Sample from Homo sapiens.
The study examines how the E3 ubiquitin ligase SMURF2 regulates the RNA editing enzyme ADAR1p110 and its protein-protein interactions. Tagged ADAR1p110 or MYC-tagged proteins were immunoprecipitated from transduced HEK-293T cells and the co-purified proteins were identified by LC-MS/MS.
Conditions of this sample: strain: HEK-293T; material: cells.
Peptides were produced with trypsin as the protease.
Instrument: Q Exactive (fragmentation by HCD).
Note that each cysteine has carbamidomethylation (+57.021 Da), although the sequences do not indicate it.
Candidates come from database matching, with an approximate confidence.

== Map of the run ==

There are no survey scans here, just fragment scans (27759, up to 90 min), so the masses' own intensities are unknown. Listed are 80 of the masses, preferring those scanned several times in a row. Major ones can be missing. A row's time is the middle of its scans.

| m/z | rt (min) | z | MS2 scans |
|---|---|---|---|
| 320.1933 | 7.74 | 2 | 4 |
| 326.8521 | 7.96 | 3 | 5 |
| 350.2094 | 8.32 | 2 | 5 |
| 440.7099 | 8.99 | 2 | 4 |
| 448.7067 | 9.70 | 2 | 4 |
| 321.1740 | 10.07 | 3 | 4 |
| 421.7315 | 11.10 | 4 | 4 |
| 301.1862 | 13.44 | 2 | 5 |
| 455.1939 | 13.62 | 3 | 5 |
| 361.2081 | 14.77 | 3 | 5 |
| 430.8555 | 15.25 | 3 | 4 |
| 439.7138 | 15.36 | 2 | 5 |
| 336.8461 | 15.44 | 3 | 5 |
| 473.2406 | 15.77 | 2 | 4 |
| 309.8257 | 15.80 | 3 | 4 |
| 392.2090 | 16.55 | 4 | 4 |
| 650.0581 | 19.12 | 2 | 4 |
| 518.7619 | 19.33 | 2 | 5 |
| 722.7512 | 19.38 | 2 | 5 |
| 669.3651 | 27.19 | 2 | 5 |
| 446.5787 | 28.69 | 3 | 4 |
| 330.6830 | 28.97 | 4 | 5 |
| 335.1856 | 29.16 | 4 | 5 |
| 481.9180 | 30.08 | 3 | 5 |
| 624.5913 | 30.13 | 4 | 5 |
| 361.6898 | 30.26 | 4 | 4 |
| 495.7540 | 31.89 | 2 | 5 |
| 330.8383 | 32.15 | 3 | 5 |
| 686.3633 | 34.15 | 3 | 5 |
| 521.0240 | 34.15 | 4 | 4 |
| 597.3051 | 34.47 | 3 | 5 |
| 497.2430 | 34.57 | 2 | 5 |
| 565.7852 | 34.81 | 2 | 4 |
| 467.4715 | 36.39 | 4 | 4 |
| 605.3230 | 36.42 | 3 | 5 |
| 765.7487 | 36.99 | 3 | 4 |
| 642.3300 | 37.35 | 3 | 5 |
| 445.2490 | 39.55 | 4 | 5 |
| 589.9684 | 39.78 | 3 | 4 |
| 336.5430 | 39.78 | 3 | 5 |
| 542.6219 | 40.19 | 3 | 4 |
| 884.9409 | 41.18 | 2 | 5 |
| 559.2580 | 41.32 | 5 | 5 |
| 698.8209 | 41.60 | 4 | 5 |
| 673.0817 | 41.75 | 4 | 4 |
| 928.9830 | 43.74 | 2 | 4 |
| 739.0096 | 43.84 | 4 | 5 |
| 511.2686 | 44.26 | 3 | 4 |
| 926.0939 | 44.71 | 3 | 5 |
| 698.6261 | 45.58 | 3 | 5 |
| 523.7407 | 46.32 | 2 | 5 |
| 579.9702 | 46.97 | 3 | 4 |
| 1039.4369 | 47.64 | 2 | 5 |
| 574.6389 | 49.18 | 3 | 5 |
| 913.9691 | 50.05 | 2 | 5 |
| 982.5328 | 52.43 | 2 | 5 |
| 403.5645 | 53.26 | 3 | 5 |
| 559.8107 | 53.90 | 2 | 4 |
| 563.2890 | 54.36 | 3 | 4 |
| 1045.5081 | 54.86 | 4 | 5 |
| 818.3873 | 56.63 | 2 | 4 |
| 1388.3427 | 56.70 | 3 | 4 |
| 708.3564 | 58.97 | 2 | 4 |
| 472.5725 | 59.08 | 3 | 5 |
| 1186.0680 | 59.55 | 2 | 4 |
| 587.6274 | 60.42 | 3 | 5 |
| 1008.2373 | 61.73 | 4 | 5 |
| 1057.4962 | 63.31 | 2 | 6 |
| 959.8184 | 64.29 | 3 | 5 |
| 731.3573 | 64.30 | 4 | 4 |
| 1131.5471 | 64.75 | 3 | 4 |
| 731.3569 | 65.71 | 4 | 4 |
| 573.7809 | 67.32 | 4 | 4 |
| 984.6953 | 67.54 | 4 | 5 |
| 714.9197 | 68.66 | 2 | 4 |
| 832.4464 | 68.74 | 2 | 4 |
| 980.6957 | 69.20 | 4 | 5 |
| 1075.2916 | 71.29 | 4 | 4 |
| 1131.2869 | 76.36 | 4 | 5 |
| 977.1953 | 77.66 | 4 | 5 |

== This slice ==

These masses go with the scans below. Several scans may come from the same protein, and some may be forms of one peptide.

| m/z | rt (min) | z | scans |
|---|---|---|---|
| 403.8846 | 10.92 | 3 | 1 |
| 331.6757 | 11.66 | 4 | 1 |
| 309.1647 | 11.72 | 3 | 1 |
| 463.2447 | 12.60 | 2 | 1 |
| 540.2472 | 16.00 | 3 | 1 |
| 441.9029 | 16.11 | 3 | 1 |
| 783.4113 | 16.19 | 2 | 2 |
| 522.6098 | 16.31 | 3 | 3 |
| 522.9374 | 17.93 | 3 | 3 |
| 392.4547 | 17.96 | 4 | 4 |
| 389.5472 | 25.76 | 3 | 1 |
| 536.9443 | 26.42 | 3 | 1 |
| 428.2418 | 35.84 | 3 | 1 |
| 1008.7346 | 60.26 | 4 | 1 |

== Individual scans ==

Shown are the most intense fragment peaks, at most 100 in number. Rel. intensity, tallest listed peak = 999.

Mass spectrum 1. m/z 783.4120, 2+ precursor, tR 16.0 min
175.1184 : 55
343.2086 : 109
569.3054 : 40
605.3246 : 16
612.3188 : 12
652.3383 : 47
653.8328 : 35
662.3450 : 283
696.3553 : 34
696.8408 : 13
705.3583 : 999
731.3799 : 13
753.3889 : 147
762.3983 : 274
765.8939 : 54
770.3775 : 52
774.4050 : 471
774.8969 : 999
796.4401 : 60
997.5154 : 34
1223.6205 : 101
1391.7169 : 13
Labelled peaks: 175.1184 -> y1 +R | 343.2086 -> y3 +PA | 569.3054 -> y5 +PE | 796.4401 -> y7 +AR | 605.3246 -> y10²⁺ +RQE | 662.3450 -> y11²⁺ +N | 770.3775 -> b6 | 997.5154 -> b8 +AR | 1223.6205 -> b10 +PE | 1391.7169 -> b12 +PA | 696.3553 -> b12²⁺ | 653.8328 -> y11-NH3²⁺ | 774.4050 -> parent-H2O²⁺ | 774.8969 -> parent-NH3²⁺
Ranked matches:
1. LENRQEARPEPAR [very strong, 99%]

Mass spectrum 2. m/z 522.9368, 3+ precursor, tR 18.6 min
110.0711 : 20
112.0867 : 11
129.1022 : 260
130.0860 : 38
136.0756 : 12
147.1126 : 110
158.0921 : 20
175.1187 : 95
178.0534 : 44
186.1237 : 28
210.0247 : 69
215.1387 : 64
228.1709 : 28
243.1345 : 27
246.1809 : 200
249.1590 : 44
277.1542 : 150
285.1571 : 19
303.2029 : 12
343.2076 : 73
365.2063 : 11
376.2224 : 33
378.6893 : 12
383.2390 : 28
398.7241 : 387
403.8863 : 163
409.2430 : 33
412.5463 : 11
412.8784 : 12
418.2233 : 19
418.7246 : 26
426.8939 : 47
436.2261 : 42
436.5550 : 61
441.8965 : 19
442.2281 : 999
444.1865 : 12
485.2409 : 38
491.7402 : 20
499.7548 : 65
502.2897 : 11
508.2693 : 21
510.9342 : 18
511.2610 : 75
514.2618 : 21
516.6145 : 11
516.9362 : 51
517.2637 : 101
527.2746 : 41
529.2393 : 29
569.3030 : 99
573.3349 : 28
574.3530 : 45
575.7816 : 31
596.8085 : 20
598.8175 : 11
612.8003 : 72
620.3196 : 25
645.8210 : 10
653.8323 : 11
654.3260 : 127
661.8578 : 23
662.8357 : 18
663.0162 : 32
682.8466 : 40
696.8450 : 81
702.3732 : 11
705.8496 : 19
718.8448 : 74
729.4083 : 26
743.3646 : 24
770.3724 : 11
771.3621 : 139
Compared with scan 1, the neutral mass is about 0.98 Da heavier. The peaks in common include that scan's y1, y3 and y5. Moved by the same mass, divided by the ion's charge: that scan's b6 to 771.3621, b12²⁺ to 696.8450, y11²⁺ to 662.8357.
Labelled peaks: 175.1187 -> y1 +R | 343.2076 -> y3 +PA | 569.3030 -> y5 +PE | 285.1571 -> y5²⁺ | 398.7241 -> y7²⁺ +AR | 527.2746 -> y9²⁺ +QE | 403.8863 -> y10³⁺ +R | 662.8357 -> y11²⁺ +N[Deamidated] | 442.2281 -> y11³⁺ | 485.2409 -> y12³⁺ +E | 243.1345 -> b2 +LE | 514.2618 -> b4 +N[Deamidated]R | 771.3621 -> b6 +QE | 499.7548 -> b8²⁺ +AR | 612.8003 -> b10²⁺ +PE | 696.8450 -> b12²⁺ +PA | 158.0921 -> y1-NH3 | 596.8085 -> y10-NH3²⁺ | 653.8323 -> y11-H2O²⁺ | 654.3260 -> y11-NH3²⁺ | 718.8448 -> y12-NH3²⁺ | 215.1387 -> a2 | 743.3646 -> a6 | 516.9362 -> parent-H2O³⁺ | 517.2637 -> parent-NH3³⁺ | 529.2393 -> internal-EN[Deamidated]RQ | 112.0867 -> imm R-NH3
Ranked matches:
1. LEN[Deamidated]RQEARPEPAR [strong, 95%]

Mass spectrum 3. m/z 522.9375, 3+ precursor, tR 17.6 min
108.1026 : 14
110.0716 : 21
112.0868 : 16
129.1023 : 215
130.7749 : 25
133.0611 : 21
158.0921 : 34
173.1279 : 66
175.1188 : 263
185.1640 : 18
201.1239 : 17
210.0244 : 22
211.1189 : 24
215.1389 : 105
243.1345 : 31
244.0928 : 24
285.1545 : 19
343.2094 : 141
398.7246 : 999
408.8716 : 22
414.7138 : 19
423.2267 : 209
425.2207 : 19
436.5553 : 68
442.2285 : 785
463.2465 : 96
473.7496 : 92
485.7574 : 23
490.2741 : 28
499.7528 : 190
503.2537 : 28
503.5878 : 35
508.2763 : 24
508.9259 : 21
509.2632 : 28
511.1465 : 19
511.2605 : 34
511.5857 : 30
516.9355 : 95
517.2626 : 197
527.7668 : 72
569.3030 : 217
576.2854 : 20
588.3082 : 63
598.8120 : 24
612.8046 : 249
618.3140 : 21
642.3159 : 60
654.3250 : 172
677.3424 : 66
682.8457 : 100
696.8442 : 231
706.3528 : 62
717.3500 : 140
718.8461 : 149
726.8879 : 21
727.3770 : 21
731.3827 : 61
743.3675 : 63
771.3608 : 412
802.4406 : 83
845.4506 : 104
Same precursor as scan 2. A modification may sit on another residue here, which would move the fragments between the two sites. Shared peaks include that scan's b10²⁺, b12²⁺, y1, y3, y5, y5²⁺, y7²⁺ and y11³⁺.
Labelled peaks: 175.1188 -> y1 +R | 343.2094 -> y3 +PA | 569.3030 -> y5 +PE | 285.1545 -> y5²⁺ | 398.7246 -> y7²⁺ +AR | 463.2465 -> y8²⁺ +E | 527.7668 -> y9²⁺ +Q[Deamidated] | 442.2285 -> y11³⁺ +NR | 243.1345 -> b2 +LE | 642.3159 -> b5 +NRQ[Deamidated] | 771.3608 -> b6 +E | 499.7528 -> b8²⁺ +AR | 612.8046 -> b10²⁺ +PE | 696.8442 -> b12²⁺ +PA | 158.0921 -> y1-NH3 | 654.3250 -> y11-NH3²⁺ | 718.8461 -> y12-NH3²⁺ | 215.1389 -> a2 | 743.3675 -> a6 | 516.9355 -> parent-H2O³⁺ | 517.2626 -> parent-NH3³⁺ | 244.0928 -> internal-EN | 112.0868 -> imm R-NH3
Ranked matches:
1. LENRQ[Deamidated]EARPEPAR [strong, 90%]
2. LEN[Deamidated]RQEARPEPAR [very weak, 10%]

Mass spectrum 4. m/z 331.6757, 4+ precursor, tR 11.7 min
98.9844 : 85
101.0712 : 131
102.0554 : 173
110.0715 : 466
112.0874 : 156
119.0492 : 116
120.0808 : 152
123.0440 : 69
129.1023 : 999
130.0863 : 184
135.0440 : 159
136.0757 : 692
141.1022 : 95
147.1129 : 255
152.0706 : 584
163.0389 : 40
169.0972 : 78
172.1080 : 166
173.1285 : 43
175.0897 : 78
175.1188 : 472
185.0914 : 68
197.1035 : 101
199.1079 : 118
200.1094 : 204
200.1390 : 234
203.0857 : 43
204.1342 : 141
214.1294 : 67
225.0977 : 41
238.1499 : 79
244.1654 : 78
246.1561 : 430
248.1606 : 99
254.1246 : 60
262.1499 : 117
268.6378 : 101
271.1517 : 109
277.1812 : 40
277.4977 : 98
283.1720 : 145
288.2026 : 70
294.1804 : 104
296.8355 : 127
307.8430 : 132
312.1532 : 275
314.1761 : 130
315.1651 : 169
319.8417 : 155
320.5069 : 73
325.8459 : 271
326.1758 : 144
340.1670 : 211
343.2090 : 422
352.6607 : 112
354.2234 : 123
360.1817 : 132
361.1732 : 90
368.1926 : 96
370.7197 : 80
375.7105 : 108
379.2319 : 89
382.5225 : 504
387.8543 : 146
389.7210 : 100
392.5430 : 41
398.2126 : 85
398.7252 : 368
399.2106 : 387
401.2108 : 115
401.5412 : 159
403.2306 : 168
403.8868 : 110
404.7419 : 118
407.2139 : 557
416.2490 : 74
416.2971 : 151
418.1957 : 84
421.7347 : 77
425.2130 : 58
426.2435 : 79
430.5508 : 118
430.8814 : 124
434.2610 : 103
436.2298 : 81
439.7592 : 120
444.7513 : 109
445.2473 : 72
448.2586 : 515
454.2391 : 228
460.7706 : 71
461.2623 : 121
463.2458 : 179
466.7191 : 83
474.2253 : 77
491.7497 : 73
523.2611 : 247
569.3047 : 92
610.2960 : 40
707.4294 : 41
Against scan 1, the neutral mass is about 242.14 Da lighter. Recurring here: scan 1's y1, y3 and y5.
Labelled peaks: 175.1188 -> y1 +R | 246.1561 -> y2 +A | 343.2090 -> y3 +P | 172.1080 -> y3²⁺ | 569.3047 -> y5 +PE | 398.7252 -> y7²⁺ +AR | 463.2458 -> y8²⁺ +E | 403.8868 -> y10³⁺ +RQ | 271.1517 -> b2 +NR | 399.2106 -> b3 +Q | 200.1094 -> b3²⁺ | 360.1817 -> b9³⁺ | 454.2391 -> y4-H2O | 389.7210 -> y7-H2O²⁺ | 254.1246 -> b2-NH3 | 101.0712 -> imm Q | 102.0554 -> imm E | 112.0874 -> imm R-NH3
Ranked matches:
1. NRQEARPEPAR [very strong, 99%]

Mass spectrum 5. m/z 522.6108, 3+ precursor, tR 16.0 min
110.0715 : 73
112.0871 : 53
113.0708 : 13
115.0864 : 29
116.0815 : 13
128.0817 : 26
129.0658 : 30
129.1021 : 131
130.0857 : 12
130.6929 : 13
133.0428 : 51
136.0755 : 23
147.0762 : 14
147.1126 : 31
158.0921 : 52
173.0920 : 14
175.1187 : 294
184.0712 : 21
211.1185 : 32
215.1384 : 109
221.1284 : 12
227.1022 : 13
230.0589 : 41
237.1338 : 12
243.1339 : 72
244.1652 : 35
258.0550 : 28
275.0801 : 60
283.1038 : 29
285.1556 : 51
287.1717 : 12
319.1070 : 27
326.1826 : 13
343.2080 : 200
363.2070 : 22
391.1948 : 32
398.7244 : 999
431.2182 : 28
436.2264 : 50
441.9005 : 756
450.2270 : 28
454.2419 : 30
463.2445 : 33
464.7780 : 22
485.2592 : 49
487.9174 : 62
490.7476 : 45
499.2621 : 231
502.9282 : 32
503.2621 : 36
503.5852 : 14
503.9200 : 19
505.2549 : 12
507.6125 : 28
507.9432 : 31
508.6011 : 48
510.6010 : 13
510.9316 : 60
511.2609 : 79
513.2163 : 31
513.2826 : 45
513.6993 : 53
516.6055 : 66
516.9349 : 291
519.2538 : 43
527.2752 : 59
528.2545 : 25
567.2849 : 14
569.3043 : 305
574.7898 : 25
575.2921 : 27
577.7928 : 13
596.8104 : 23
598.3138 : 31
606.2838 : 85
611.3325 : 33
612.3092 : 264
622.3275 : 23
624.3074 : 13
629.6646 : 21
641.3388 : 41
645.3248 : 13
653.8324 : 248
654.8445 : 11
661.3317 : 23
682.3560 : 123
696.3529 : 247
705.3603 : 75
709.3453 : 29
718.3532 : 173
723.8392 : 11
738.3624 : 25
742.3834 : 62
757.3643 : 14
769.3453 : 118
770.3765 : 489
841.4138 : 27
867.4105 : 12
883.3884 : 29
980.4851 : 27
The same neutral mass as scan 1, at another charge and at about the same time. Shared peaks include that scan's b6, b12²⁺, y1, y3 and y5.
Labelled peaks: 175.1187 -> y1 +R | 343.2080 -> y3 +PA | 569.3043 -> y5 +PE | 285.1556 -> y5²⁺ | 363.2070 -> y6²⁺ +R | 398.7244 -> y7²⁺ +A | 463.2445 -> y8²⁺ +E | 527.2752 -> y9²⁺ +Q | 441.9005 -> y11³⁺ +NR | 243.1339 -> b2 +LE | 513.2826 -> b4 +NR | 641.3388 -> b5 +Q | 770.3765 -> b6 +E | 841.4138 -> b7 +A | 499.2621 -> b8²⁺ +R | 612.3092 -> b10²⁺ +PE | 696.3529 -> b12²⁺ +PA | 158.0921 -> y1-NH3 | 326.1826 -> y3-NH3 | 454.2419 -> y4-H2O | 596.8104 -> y10-NH3²⁺ | 653.8324 -> y11-NH3²⁺ | 718.3532 -> y12-NH3²⁺ | 624.3074 -> b5-NH3 | 980.4851 -> b8-NH3 | 490.7476 -> b8-NH3²⁺ | 215.1384 -> a2 | 742.3834 -> a6 | 516.6055 -> parent-H2O³⁺ | 516.9349 -> parent-NH3³⁺ | 227.1022 -> internal-PE | 528.2545 -> internal-ENRQ | 112.0871 -> imm R-NH3
Ranked matches:
1. LENRQEARPEPAR [very strong, 99%]

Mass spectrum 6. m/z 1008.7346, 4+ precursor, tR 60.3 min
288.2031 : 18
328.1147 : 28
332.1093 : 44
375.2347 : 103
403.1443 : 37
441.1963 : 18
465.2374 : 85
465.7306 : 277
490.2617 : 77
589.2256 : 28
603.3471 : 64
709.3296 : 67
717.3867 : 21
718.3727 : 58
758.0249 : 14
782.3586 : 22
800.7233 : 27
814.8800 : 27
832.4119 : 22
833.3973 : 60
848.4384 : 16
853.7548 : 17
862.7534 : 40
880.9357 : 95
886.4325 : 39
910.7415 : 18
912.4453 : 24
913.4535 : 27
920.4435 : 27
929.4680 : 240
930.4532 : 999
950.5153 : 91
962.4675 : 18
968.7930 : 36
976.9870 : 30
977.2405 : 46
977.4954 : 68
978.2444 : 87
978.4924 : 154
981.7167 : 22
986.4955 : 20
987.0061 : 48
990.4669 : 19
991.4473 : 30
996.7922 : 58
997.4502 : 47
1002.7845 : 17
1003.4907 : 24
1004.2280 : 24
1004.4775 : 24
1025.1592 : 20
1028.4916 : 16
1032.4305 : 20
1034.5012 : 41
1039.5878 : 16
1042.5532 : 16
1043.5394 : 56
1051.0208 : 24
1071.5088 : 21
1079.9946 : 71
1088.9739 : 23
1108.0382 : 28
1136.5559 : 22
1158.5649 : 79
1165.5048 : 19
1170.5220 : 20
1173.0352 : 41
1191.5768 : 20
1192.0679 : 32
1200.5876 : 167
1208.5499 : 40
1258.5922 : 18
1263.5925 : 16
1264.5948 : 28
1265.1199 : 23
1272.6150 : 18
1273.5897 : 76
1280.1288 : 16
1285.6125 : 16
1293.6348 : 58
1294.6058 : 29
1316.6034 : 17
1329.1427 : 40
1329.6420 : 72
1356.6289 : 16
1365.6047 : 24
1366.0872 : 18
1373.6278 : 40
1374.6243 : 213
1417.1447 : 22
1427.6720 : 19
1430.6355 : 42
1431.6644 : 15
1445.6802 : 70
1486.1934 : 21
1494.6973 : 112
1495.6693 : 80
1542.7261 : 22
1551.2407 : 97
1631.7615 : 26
Labelled peaks: 288.2031 -> y2 +IR | 375.2347 -> y3 +S | 490.2617 -> y4 +N[Deamidated] | 603.3471 -> y5 +L | 718.3727 -> y6 +D | 833.3973 -> y7 +D | 930.4532 -> y8 +P | 465.7306 -> y8²⁺ | 1043.5394 -> y9 +I | 1158.5649 -> y10 +D | 1273.5897 -> y11 +D | 1445.6802 -> y13 +AT | 1631.7615 -> y14 +W | 1263.5925 -> y34³⁺ | 912.4453 -> y8-H2O | 1427.6720 -> y13-H2O | 977.4954 -> b18-NH3²⁺ | 1191.5768 -> b22-NH3²⁺ | 328.1147 -> internal-PDD | 332.1093 -> internal-TDD | 403.1443 -> internal-ATDD | 441.1963 -> internal-DDIP | 913.4535 -> y8-H2O iso1
Ranked matches:
1. LKPPVHYNGPSKAGYVDFENGQWATDDIPDDLN[Deamidated]SIR selected as M+2 [strong, 90%]

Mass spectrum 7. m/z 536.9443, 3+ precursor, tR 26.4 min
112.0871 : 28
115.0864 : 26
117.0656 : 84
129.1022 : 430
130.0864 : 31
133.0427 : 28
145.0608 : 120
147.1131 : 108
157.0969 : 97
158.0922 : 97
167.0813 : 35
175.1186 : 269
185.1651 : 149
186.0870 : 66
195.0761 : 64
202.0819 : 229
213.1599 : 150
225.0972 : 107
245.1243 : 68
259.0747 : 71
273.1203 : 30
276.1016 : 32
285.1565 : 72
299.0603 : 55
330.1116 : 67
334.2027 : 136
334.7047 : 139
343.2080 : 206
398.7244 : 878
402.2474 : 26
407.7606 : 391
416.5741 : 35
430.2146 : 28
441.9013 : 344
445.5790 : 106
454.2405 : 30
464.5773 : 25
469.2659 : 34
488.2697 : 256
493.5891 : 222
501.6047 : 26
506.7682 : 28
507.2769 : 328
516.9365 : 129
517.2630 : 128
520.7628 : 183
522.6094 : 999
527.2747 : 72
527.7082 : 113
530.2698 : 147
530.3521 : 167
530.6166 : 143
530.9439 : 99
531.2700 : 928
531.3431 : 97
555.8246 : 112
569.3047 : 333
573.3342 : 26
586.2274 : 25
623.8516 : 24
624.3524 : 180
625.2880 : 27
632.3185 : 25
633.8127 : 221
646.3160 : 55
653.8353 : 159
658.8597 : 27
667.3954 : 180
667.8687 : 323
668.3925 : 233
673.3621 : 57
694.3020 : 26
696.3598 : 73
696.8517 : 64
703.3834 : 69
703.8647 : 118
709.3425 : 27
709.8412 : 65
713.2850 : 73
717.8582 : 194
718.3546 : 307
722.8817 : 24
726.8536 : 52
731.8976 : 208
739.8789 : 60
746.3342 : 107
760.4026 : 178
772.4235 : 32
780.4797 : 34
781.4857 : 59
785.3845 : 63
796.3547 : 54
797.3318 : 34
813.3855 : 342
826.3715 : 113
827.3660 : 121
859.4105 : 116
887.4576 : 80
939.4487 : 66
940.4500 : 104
Compared with scan 5, this peptide measures about 43.00 Da heavier. The peaks in common include scan 5's y1, y3, y5, y5²⁺, y7²⁺, y9²⁺ and y11³⁺. Shifted by that mass, divided by the ion's charge: that scan's b6 to 813.3855, b8²⁺ to 520.7628, b10²⁺ to 633.8127, b12²⁺ to 717.8582.
Labelled peaks: 175.1186 -> y1 +R | 343.2080 -> y3 +PA | 569.3047 -> y5 +PE | 285.1565 -> y5²⁺ | 398.7244 -> y7²⁺ +AR | 527.2747 -> y9²⁺ +QE | 441.9013 -> y11³⁺ +NR | 157.0969 -> b1 +[Carbamyl]-L | 813.3855 -> b6 | 520.7628 -> b8²⁺ +AR | 633.8127 -> b10²⁺ +PE | 717.8582 -> b12²⁺ +PA | 158.0922 -> y1-NH3 | 454.2405 -> y4-H2O | 653.8353 -> y11-NH3²⁺ | 718.3546 -> y12-NH3²⁺ | 796.3547 -> b6-NH3 | 709.3425 -> b12-NH3²⁺ | 129.1022 -> a1 | 785.3845 -> a6 | 530.9439 -> parent-H2O³⁺ | 531.2700 -> parent-NH3³⁺ | 112.0871 -> imm R-NH3
Ranked matches:
1. [Carbamyl]-LENRQEARPEPAR [strong, 85%]

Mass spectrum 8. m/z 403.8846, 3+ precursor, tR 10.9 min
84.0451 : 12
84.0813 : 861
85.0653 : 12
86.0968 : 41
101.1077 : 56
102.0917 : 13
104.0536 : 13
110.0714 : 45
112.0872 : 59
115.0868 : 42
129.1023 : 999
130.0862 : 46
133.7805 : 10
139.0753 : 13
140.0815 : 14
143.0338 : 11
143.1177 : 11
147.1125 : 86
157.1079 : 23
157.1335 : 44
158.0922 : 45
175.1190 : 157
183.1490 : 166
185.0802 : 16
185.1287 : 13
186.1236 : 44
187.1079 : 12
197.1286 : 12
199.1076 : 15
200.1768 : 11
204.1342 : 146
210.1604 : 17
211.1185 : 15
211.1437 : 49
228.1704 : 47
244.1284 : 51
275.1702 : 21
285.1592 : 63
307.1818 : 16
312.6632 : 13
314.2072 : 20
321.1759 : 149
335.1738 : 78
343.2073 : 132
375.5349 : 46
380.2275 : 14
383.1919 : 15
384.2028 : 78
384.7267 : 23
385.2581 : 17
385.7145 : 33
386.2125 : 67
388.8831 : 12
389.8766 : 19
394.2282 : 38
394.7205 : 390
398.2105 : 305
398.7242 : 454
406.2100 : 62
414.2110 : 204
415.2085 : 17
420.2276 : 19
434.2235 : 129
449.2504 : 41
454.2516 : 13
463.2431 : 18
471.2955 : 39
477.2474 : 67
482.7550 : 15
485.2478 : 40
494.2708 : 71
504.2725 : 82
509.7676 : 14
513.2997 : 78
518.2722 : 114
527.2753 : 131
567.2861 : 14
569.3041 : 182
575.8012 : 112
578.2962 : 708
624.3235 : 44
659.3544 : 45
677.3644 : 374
Compared with scan 4, the neutral mass is about 114.04 Da lighter. Recurring here: that scan's y1, y3, y5, y7²⁺ and y8²⁺.
Labelled peaks: 175.1190 -> y1 +R | 343.2073 -> y3 +PA | 569.3041 -> y5 +PE | 285.1592 -> y5²⁺ | 398.7242 -> y7²⁺ +AR | 463.2431 -> y8²⁺ +E | 527.2753 -> y9²⁺ +Q | 414.2110 -> b3 +RQE | 485.2478 -> b4 +A | 321.1759 -> b5²⁺ +R | 434.2235 -> b7²⁺ +PE | 482.7550 -> b8²⁺ +P | 518.2722 -> b9²⁺ +A | 157.1079 -> y1-H2O | 158.0922 -> y1-NH3 | 624.3235 -> b5-NH3 | 312.6632 -> b5-NH3²⁺ | 386.2125 -> a3 | 398.2105 -> parent-NH3³⁺ | 84.0451 -> imm E-H2O | 112.0872 -> imm R-NH3
Ranked matches:
1. RQEARPEPAR [very strong, 99%]

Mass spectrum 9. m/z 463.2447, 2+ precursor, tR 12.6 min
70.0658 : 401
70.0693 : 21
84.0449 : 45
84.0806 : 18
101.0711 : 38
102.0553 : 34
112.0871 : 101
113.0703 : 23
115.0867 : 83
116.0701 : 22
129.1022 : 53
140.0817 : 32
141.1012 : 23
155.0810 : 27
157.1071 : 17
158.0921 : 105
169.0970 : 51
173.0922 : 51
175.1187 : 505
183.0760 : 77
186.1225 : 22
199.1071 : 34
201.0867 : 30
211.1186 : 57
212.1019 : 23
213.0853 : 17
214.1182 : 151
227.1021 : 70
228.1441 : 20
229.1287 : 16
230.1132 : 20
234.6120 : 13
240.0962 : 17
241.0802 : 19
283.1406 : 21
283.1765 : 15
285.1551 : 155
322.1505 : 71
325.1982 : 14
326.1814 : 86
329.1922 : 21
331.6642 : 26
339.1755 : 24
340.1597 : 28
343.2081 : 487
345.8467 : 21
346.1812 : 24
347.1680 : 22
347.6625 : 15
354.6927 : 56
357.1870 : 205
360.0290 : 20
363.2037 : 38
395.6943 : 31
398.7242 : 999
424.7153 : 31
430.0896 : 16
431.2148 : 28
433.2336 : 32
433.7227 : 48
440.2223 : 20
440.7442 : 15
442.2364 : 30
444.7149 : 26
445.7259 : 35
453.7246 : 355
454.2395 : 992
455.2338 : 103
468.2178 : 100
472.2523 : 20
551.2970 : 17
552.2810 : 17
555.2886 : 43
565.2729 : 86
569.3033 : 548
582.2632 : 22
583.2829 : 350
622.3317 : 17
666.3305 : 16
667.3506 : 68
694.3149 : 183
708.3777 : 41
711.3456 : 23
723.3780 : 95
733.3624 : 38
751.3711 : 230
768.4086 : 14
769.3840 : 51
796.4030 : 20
Compared with scan 8, the neutral mass is about 284.16 Da lighter. The peaks in common include that scan's y1, y3, y5, y5²⁺ and y7²⁺. Shifted by that mass: that scan's b4 to 201.0867 (b2 here).
Labelled peaks: 175.1187 -> y1 +R | 343.2081 -> y3 +PA | 472.2523 -> y4 +E | 569.3033 -> y5 +P | 285.1551 -> y5²⁺ | 363.2037 -> y6²⁺ +R | 398.7242 -> y7²⁺ +A | 201.0867 -> b2 +EA | 357.1870 -> b3 +R | 454.2395 -> b4 +P | 583.2829 -> b5 +E | 751.3711 -> b7 +PA | 157.1071 -> y1-H2O | 158.0921 -> y1-NH3 | 228.1441 -> y2-H2O | 229.1287 -> y2-NH3 | 325.1982 -> y3-H2O | 326.1814 -> y3-NH3 | 551.2970 -> y5-H2O | 552.2810 -> y5-NH3 | 708.3777 -> y6-NH3 | 354.6927 -> y6-NH3²⁺ | 183.0760 -> b2-H2O | 339.1755 -> b3-H2O | 340.1597 -> b3-NH3 | 565.2729 -> b5-H2O | 283.1406 -> b5-H2O²⁺ | 331.6642 -> b6-H2O²⁺ | 733.3624 -> b7-H2O | 102.0553 -> a1 | 173.0922 -> a2 | 329.1922 -> a3 | 555.2886 -> a5 | 723.3780 -> a7 | 141.1012 -> internal-PA-CO | 169.0970 -> internal-PA | 199.1071 -> internal-PE-CO | 227.1021 -> internal-PE | 70.0658 -> imm P | 84.0449 -> imm E-H2O | 112.0871 -> imm R-NH3
Ranked matches:
1. EARPEPAR [very strong, 99%]

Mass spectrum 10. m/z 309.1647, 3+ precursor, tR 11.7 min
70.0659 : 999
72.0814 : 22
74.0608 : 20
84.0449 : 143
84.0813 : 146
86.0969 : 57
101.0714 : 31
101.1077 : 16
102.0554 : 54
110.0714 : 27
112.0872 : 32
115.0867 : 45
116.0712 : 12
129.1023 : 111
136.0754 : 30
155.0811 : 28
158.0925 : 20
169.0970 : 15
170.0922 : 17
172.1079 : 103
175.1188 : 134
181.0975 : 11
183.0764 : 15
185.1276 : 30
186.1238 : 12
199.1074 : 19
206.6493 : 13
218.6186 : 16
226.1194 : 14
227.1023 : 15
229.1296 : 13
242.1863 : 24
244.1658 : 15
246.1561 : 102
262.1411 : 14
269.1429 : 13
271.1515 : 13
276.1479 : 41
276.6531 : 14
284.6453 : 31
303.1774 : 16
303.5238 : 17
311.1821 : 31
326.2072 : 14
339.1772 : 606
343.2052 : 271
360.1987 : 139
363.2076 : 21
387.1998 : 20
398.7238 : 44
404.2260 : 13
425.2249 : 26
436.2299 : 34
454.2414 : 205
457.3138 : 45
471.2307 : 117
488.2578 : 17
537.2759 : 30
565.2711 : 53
The same neutral mass as scan 9, at another charge. The peaks in common include scan 9's b4, y1, y3, y6²⁺ and y7²⁺.
Labelled peaks: 175.1188 -> y1 +R | 246.1561 -> y2 +A | 343.2052 -> y3 +P | 172.1079 -> y3²⁺ | 363.2076 -> y6²⁺ +RPE | 398.7238 -> y7²⁺ +A | 454.2414 -> b4 | 158.0925 -> y1-NH3 | 229.1296 -> y2-NH3 | 276.1479 -> y5-H2O²⁺ | 183.0764 -> b2-H2O | 339.1772 -> b3-H2O | 170.0922 -> b3-H2O²⁺ | 436.2299 -> b4-H2O | 218.6186 -> b4-H2O²⁺ | 565.2711 -> b5-H2O | 102.0554 -> a1 | 169.0970 -> internal-PA | 199.1074 -> internal-PE-CO | 227.1023 -> internal-PE | 70.0659 -> imm P | 84.0449 -> imm E-H2O | 112.0872 -> imm R-NH3
Ranked matches:
1. EARPEPAR [strong, 90%]

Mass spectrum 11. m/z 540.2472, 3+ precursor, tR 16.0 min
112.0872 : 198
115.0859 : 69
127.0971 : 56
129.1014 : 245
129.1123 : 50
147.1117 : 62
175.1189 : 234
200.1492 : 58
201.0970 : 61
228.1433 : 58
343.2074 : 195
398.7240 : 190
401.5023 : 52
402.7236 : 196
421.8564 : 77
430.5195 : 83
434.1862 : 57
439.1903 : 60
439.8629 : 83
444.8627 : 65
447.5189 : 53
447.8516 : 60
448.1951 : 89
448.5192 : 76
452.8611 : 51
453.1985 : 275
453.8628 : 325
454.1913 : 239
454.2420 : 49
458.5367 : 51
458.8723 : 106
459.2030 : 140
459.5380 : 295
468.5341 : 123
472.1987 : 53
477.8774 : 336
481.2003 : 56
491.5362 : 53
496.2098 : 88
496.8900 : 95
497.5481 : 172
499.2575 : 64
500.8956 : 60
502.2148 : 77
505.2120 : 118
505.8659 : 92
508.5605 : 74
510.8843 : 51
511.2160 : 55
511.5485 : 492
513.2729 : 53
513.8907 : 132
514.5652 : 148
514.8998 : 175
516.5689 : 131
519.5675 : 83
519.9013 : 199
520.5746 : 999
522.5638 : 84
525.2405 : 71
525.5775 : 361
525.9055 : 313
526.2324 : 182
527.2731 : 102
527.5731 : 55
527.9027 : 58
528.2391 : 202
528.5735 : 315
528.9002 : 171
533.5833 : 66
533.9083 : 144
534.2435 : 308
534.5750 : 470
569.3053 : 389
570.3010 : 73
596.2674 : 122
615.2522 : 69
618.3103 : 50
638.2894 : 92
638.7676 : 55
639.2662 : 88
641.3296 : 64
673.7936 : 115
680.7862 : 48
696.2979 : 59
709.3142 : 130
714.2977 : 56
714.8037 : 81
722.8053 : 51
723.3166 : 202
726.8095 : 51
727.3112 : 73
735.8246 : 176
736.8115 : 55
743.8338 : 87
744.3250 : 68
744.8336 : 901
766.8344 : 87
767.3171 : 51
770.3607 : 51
Relative to scan 5, this peptide measures about 52.91 Da heavier. The peaks in common include that scan's b4, b5, y1, y3, y5 and y7²⁺. Shifted by that mass, divided by the ion's charge: that scan's b10²⁺ to 638.7676, b12²⁺ to 722.8053, y11³⁺ to 459.5380.
Labelled peaks: 175.1189 -> y1 +R | 343.2074 -> y3 +PA | 569.3053 -> y5 +PE | 398.7240 -> y7²⁺ +AR | 459.5380 -> y11³⁺ | 513.2729 -> b4 | 641.3296 -> b5 +Q | 638.7676 -> b10²⁺ | 722.8053 -> b12²⁺ +PA | 228.1433 -> y2-H2O | 454.2420 -> y4-H2O | 744.3250 -> y12-H2O²⁺ | 714.2977 -> b12-NH3²⁺ | 534.2435 -> parent-H2O³⁺ | 534.5750 -> parent-NH3³⁺ | 112.0872 -> imm R-NH3 | 129.1123 -> imm R | 714.8037 -> b12-NH3²⁺ iso1
Ranked matches:
1. LENRQEARPEPAR, carrying an iron(III) ion in place of three protons (+52.911 Da) at an undetermined site [weak, 50%]

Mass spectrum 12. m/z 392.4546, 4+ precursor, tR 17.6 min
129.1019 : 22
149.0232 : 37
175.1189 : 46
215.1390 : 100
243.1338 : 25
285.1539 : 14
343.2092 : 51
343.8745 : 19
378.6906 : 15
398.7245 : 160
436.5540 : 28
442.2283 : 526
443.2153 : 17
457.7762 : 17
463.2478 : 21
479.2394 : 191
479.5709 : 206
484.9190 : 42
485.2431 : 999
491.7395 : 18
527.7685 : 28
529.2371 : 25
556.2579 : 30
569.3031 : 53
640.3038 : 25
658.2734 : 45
The same neutral mass as scan 2, at another charge. A modification may sit on another residue here, which would move the fragments between the two sites. Recurring here: that scan's b2, y1, y3, y5, y5²⁺, y7²⁺, y11³⁺ and y12³⁺.
Labelled peaks: 175.1189 -> y1 +R | 343.2092 -> y3 +PA | 569.3031 -> y5 +PE | 285.1539 -> y5²⁺ | 398.7245 -> y7²⁺ +AR | 463.2478 -> y8²⁺ +E | 527.7685 -> y9²⁺ +Q[Deamidated] | 442.2283 -> y11³⁺ +NR | 485.2431 -> y12³⁺ +E | 243.1338 -> b2 +LE | 215.1390 -> a2 | 529.2371 -> internal-ENRQ[Deamidated]
Ranked matches:
1. LENRQ[Deamidated]EARPEPAR [weak, 60%]
2. LEN[Deamidated]RQEARPEPAR [weak, 40%]

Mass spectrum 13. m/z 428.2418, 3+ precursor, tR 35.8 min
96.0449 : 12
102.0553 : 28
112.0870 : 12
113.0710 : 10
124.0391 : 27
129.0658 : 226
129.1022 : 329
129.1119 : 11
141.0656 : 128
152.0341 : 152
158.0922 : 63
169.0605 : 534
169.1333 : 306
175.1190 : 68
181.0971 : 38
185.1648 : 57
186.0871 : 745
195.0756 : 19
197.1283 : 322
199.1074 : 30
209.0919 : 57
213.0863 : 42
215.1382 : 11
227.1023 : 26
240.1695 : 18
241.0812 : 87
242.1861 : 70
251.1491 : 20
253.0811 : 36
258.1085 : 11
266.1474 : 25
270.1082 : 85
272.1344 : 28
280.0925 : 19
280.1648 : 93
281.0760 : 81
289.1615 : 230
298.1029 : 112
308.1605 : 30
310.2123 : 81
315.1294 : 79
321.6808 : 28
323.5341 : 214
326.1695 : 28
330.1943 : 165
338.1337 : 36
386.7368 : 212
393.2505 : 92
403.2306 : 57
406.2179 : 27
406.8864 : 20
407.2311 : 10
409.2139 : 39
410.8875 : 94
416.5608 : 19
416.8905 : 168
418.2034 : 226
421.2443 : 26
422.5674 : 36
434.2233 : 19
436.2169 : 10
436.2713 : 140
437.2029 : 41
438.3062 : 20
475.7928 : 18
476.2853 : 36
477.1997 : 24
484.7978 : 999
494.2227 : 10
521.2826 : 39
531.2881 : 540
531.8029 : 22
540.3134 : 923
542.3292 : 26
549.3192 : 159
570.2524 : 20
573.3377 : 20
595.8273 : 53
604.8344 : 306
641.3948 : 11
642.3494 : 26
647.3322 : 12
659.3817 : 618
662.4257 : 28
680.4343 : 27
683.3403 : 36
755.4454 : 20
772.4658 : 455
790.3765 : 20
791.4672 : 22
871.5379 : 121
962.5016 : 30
Labelled peaks: 175.1190 -> y1 +R | 289.1615 -> y2 +N | 418.2034 -> y3 +E | 531.2881 -> y4 +L | 266.1474 -> y4²⁺ | 659.3817 -> y5 +K | 330.1943 -> y5²⁺ | 772.4658 -> y6 +I | 386.7368 -> y6²⁺ | 871.5379 -> y7 +V | 436.2713 -> y7²⁺ | 484.7978 -> y8²⁺ +P | 323.5341 -> y8³⁺ | 549.3192 -> y9²⁺ +E | 186.0871 -> b2 +GQ | 315.1294 -> b3 +E | 272.1344 -> y2-NH3 | 321.6808 -> y5-NH3²⁺ | 755.4454 -> y6-NH3 | 475.7928 -> y8-H2O²⁺ | 476.2853 -> y8-NH3²⁺ | 540.3134 -> y9-H2O²⁺ | 604.8344 -> y10-NH3²⁺ | 169.0605 -> b2-NH3 | 298.1029 -> b3-NH3 | 494.2227 -> b5-NH3 | 158.0922 -> a2 | 422.5674 -> parent-NH3³⁺ | 169.1333 -> internal-PV-CO | 197.1283 -> internal-PV | 199.1074 -> internal-EP-CO | 209.0919 -> internal-EP-H2O | 227.1023 -> internal-EP | 242.1861 -> internal-IK | 258.1085 -> internal-QE | 308.1605 -> internal-EPV-H2O | 310.2123 -> internal-PVI | 326.1695 -> internal-EPV | 438.3062 -> internal-PVIK | 680.4343 -> internal-PVIKLE | 102.0553 -> imm E | 112.0870 -> imm R-NH3 | 129.1119 -> imm R
Ranked matches:
1. GQEPVIKLENR [very strong, 99%]

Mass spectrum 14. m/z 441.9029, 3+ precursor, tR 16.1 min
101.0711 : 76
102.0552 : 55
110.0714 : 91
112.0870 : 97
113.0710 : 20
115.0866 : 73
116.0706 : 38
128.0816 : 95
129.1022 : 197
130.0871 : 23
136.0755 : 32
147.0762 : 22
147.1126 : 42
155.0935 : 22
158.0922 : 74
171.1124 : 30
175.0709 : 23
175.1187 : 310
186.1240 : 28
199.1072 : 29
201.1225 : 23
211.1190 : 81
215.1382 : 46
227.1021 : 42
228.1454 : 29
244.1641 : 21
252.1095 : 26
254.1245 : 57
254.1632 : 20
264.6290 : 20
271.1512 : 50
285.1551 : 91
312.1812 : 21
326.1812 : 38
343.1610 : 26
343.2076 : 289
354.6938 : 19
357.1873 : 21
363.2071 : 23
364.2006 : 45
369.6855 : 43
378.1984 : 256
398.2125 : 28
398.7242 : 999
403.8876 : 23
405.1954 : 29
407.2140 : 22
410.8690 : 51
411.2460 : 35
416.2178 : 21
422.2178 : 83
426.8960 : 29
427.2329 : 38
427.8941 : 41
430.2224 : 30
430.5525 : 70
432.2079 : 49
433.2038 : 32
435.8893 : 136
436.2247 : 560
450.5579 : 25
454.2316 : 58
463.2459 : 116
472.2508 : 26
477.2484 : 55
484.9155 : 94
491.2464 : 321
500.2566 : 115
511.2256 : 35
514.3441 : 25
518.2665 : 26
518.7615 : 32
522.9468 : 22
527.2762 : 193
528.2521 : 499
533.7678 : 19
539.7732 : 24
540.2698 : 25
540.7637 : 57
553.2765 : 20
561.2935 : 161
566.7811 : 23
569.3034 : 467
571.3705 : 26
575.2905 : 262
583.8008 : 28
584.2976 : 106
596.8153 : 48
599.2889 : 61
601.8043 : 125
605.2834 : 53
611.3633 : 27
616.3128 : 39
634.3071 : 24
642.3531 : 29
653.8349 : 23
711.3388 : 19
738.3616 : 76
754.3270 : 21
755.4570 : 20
Same neutral mass as scan 4, in a different charge state, but 4 min later. The peaks in common include scan 4's b2, y1, y3, y5, y7²⁺, y8²⁺ and y10³⁺.
Labelled peaks: 175.1187 -> y1 +R | 343.2076 -> y3 +PA | 472.2508 -> y4 +E | 569.3034 -> y5 +P | 285.1551 -> y5²⁺ | 363.2071 -> y6²⁺ +R | 398.7242 -> y7²⁺ +A | 463.2459 -> y8²⁺ +E | 527.2762 -> y9²⁺ +Q | 403.8876 -> y10³⁺ +R | 271.1512 -> b2 +NR | 528.2521 -> b4 +QE | 264.6290 -> b4²⁺ | 599.2889 -> b5 +A | 378.1984 -> b6²⁺ +R | 491.2464 -> b8²⁺ +PE | 539.7732 -> b9²⁺ +P | 575.2905 -> b10²⁺ +A | 158.0922 -> y1-NH3 | 228.1454 -> y2-H2O | 326.1812 -> y3-NH3 | 354.6938 -> y6-NH3²⁺ | 518.2665 -> y9-H2O²⁺ | 518.7615 -> y9-NH3²⁺ | 596.8153 -> y10-NH3²⁺ | 254.1245 -> b2-NH3 | 511.2256 -> b4-NH3 | 738.3616 -> b6-NH3 | 369.6855 -> b6-NH3²⁺ | 566.7811 -> b10-NH3²⁺ | 500.2566 -> a4 | 436.2247 -> parent-NH3³⁺ | 199.1072 -> internal-PE-CO | 227.1021 -> internal-PE | 254.1632 -> internal-RP | 357.1873 -> internal-EAR | 101.0711 -> imm Q | 102.0552 -> imm E | 112.0870 -> imm R-NH3 | 540.2698 -> b9²⁺ iso1
Ranked matches:
1. NRQEARPEPAR [very strong, 99%]

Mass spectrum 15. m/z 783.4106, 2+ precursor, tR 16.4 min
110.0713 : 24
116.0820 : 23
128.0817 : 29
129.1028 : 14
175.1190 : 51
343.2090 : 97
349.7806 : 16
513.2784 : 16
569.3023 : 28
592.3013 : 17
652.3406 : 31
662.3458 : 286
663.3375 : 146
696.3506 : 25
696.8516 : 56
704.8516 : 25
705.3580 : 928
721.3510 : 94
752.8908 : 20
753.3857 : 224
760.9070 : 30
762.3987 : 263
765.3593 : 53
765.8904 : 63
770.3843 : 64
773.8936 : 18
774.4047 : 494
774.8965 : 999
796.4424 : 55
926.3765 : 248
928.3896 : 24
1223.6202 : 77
The same precursor as scan 1 and at about the same time. The peaks in common include scan 1's b6, b10, b12²⁺, y1, y3, y5, y7 and y11²⁺.
Labelled peaks: 175.1190 -> y1 +R | 343.2090 -> y3 +PA | 569.3023 -> y5 +PE | 796.4424 -> y7 +AR | 662.3458 -> y11²⁺ | 513.2784 -> b4 | 770.3843 -> b6 +QE | 1223.6202 -> b10 | 696.3506 -> b12²⁺ +PA | 774.4047 -> parent-H2O²⁺ | 774.8965 -> parent-NH3²⁺
Ranked matches:
1. LENRQEARPEPAR [very strong, 99%]

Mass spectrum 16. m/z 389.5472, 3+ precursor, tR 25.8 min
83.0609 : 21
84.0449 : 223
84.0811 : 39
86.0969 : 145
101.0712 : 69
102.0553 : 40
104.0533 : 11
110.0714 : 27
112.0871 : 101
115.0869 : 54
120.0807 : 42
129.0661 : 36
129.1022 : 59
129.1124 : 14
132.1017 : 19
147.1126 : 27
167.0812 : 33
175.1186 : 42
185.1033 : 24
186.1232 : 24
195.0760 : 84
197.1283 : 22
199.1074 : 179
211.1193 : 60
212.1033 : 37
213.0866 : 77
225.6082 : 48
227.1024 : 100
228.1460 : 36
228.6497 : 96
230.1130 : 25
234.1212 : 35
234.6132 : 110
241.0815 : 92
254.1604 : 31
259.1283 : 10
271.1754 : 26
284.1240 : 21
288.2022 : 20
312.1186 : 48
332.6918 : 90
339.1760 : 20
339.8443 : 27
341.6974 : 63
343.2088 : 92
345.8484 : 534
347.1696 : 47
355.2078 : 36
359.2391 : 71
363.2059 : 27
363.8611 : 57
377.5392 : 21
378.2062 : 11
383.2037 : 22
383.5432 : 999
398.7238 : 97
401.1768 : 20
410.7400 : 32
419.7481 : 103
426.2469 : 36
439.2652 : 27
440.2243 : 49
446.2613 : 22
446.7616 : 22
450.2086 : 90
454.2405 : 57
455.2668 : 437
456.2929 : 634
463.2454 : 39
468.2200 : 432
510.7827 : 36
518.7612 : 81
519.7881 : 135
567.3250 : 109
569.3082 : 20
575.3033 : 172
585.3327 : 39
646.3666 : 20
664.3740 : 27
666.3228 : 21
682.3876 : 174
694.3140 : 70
Labelled peaks: 132.1017 -> y1 +L | 288.2022 -> y2 +R | 359.2391 -> y3 +A | 456.2929 -> y4 +P | 228.6497 -> y4²⁺ | 585.3327 -> y5 +E | 682.3876 -> y6 +P | 341.6974 -> y6²⁺ | 419.7481 -> y7²⁺ +R | 455.2668 -> y8²⁺ +A | 519.7881 -> y9²⁺ +E | 271.1754 -> y2-NH3 | 439.2652 -> y4-NH3 | 567.3250 -> y5-H2O | 664.3740 -> y6-H2O | 332.6918 -> y6-H2O²⁺ | 410.7400 -> y7-H2O²⁺ | 446.2613 -> y8-H2O²⁺ | 510.7827 -> y9-H2O²⁺ | 241.0815 -> b2-NH3 | 312.1186 -> b3-NH3 | 468.2200 -> b4-NH3 | 234.1212 -> b4-H2O²⁺ | 234.6132 -> b4-NH3²⁺ | 694.3140 -> b6-NH3 | 347.1696 -> b6-H2O²⁺ | 101.0712 -> a1 | 230.1130 -> a2 | 383.5432 -> parent-H2O³⁺ | 199.1074 -> internal-PE-CO | 227.1024 -> internal-PE | 228.1460 -> internal-AR | 254.1604 -> internal-RP | 383.2037 -> internal-RPE | 454.2405 -> internal-EARP | 84.0449 -> imm E-H2O | 86.0969 -> imm L/I | 102.0553 -> imm E | 112.0871 -> imm R-NH3 | 129.1124 -> imm R | 446.7616 -> y8-H2O²⁺ iso1
Ranked matches:
1. QEARPEPARL [very strong, 99%]

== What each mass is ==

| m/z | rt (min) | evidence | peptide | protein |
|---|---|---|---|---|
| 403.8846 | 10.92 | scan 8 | RQEARPEPAR | ADAR |
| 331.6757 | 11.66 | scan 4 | NRQEARPEPAR | ADAR |
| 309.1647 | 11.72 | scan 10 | EARPEPAR | ADAR |
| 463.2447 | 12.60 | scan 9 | EARPEPAR | ADAR |
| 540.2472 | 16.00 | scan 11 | LENRQEARPEPAR + an iron(III) ion in place of three protons (+52.911 Da) (site open) (uncertain) | ADAR, if the peptide is right |
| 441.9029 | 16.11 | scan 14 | NRQEARPEPAR | ADAR |
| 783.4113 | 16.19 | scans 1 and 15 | LENRQEARPEPAR | ADAR |
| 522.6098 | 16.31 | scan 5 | LENRQEARPEPAR | ADAR |
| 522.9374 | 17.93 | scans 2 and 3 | LEN[Deamidated]RQEARPEPAR | ADAR |
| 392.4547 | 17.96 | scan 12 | LENRQ[Deamidated]EARPEPAR (site uncertain) | ADAR |
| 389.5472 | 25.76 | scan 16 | QEARPEPARL | ADAR |
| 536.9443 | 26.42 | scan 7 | [Carbamyl]-LENRQEARPEPAR | ADAR |
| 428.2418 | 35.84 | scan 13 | GQEPVIKLENR | ADAR |
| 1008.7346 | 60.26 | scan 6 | LKPPVHYNGPSKAGYVDFENGQWATDDIPDDLN[Deamidated]SIR selected as M+2 | ADAR |

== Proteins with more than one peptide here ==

- Scans 1, 2, 3, 4, 5, 6, 7, 8, 9, 10, 12, 13, 14, 15 and 16: 7 peptides of Double-stranded RNA-specific adenosine deaminase (ADAR, P55265). These scans cover residues 412-467 of its 1226 residues. Scan 11 may belong here too.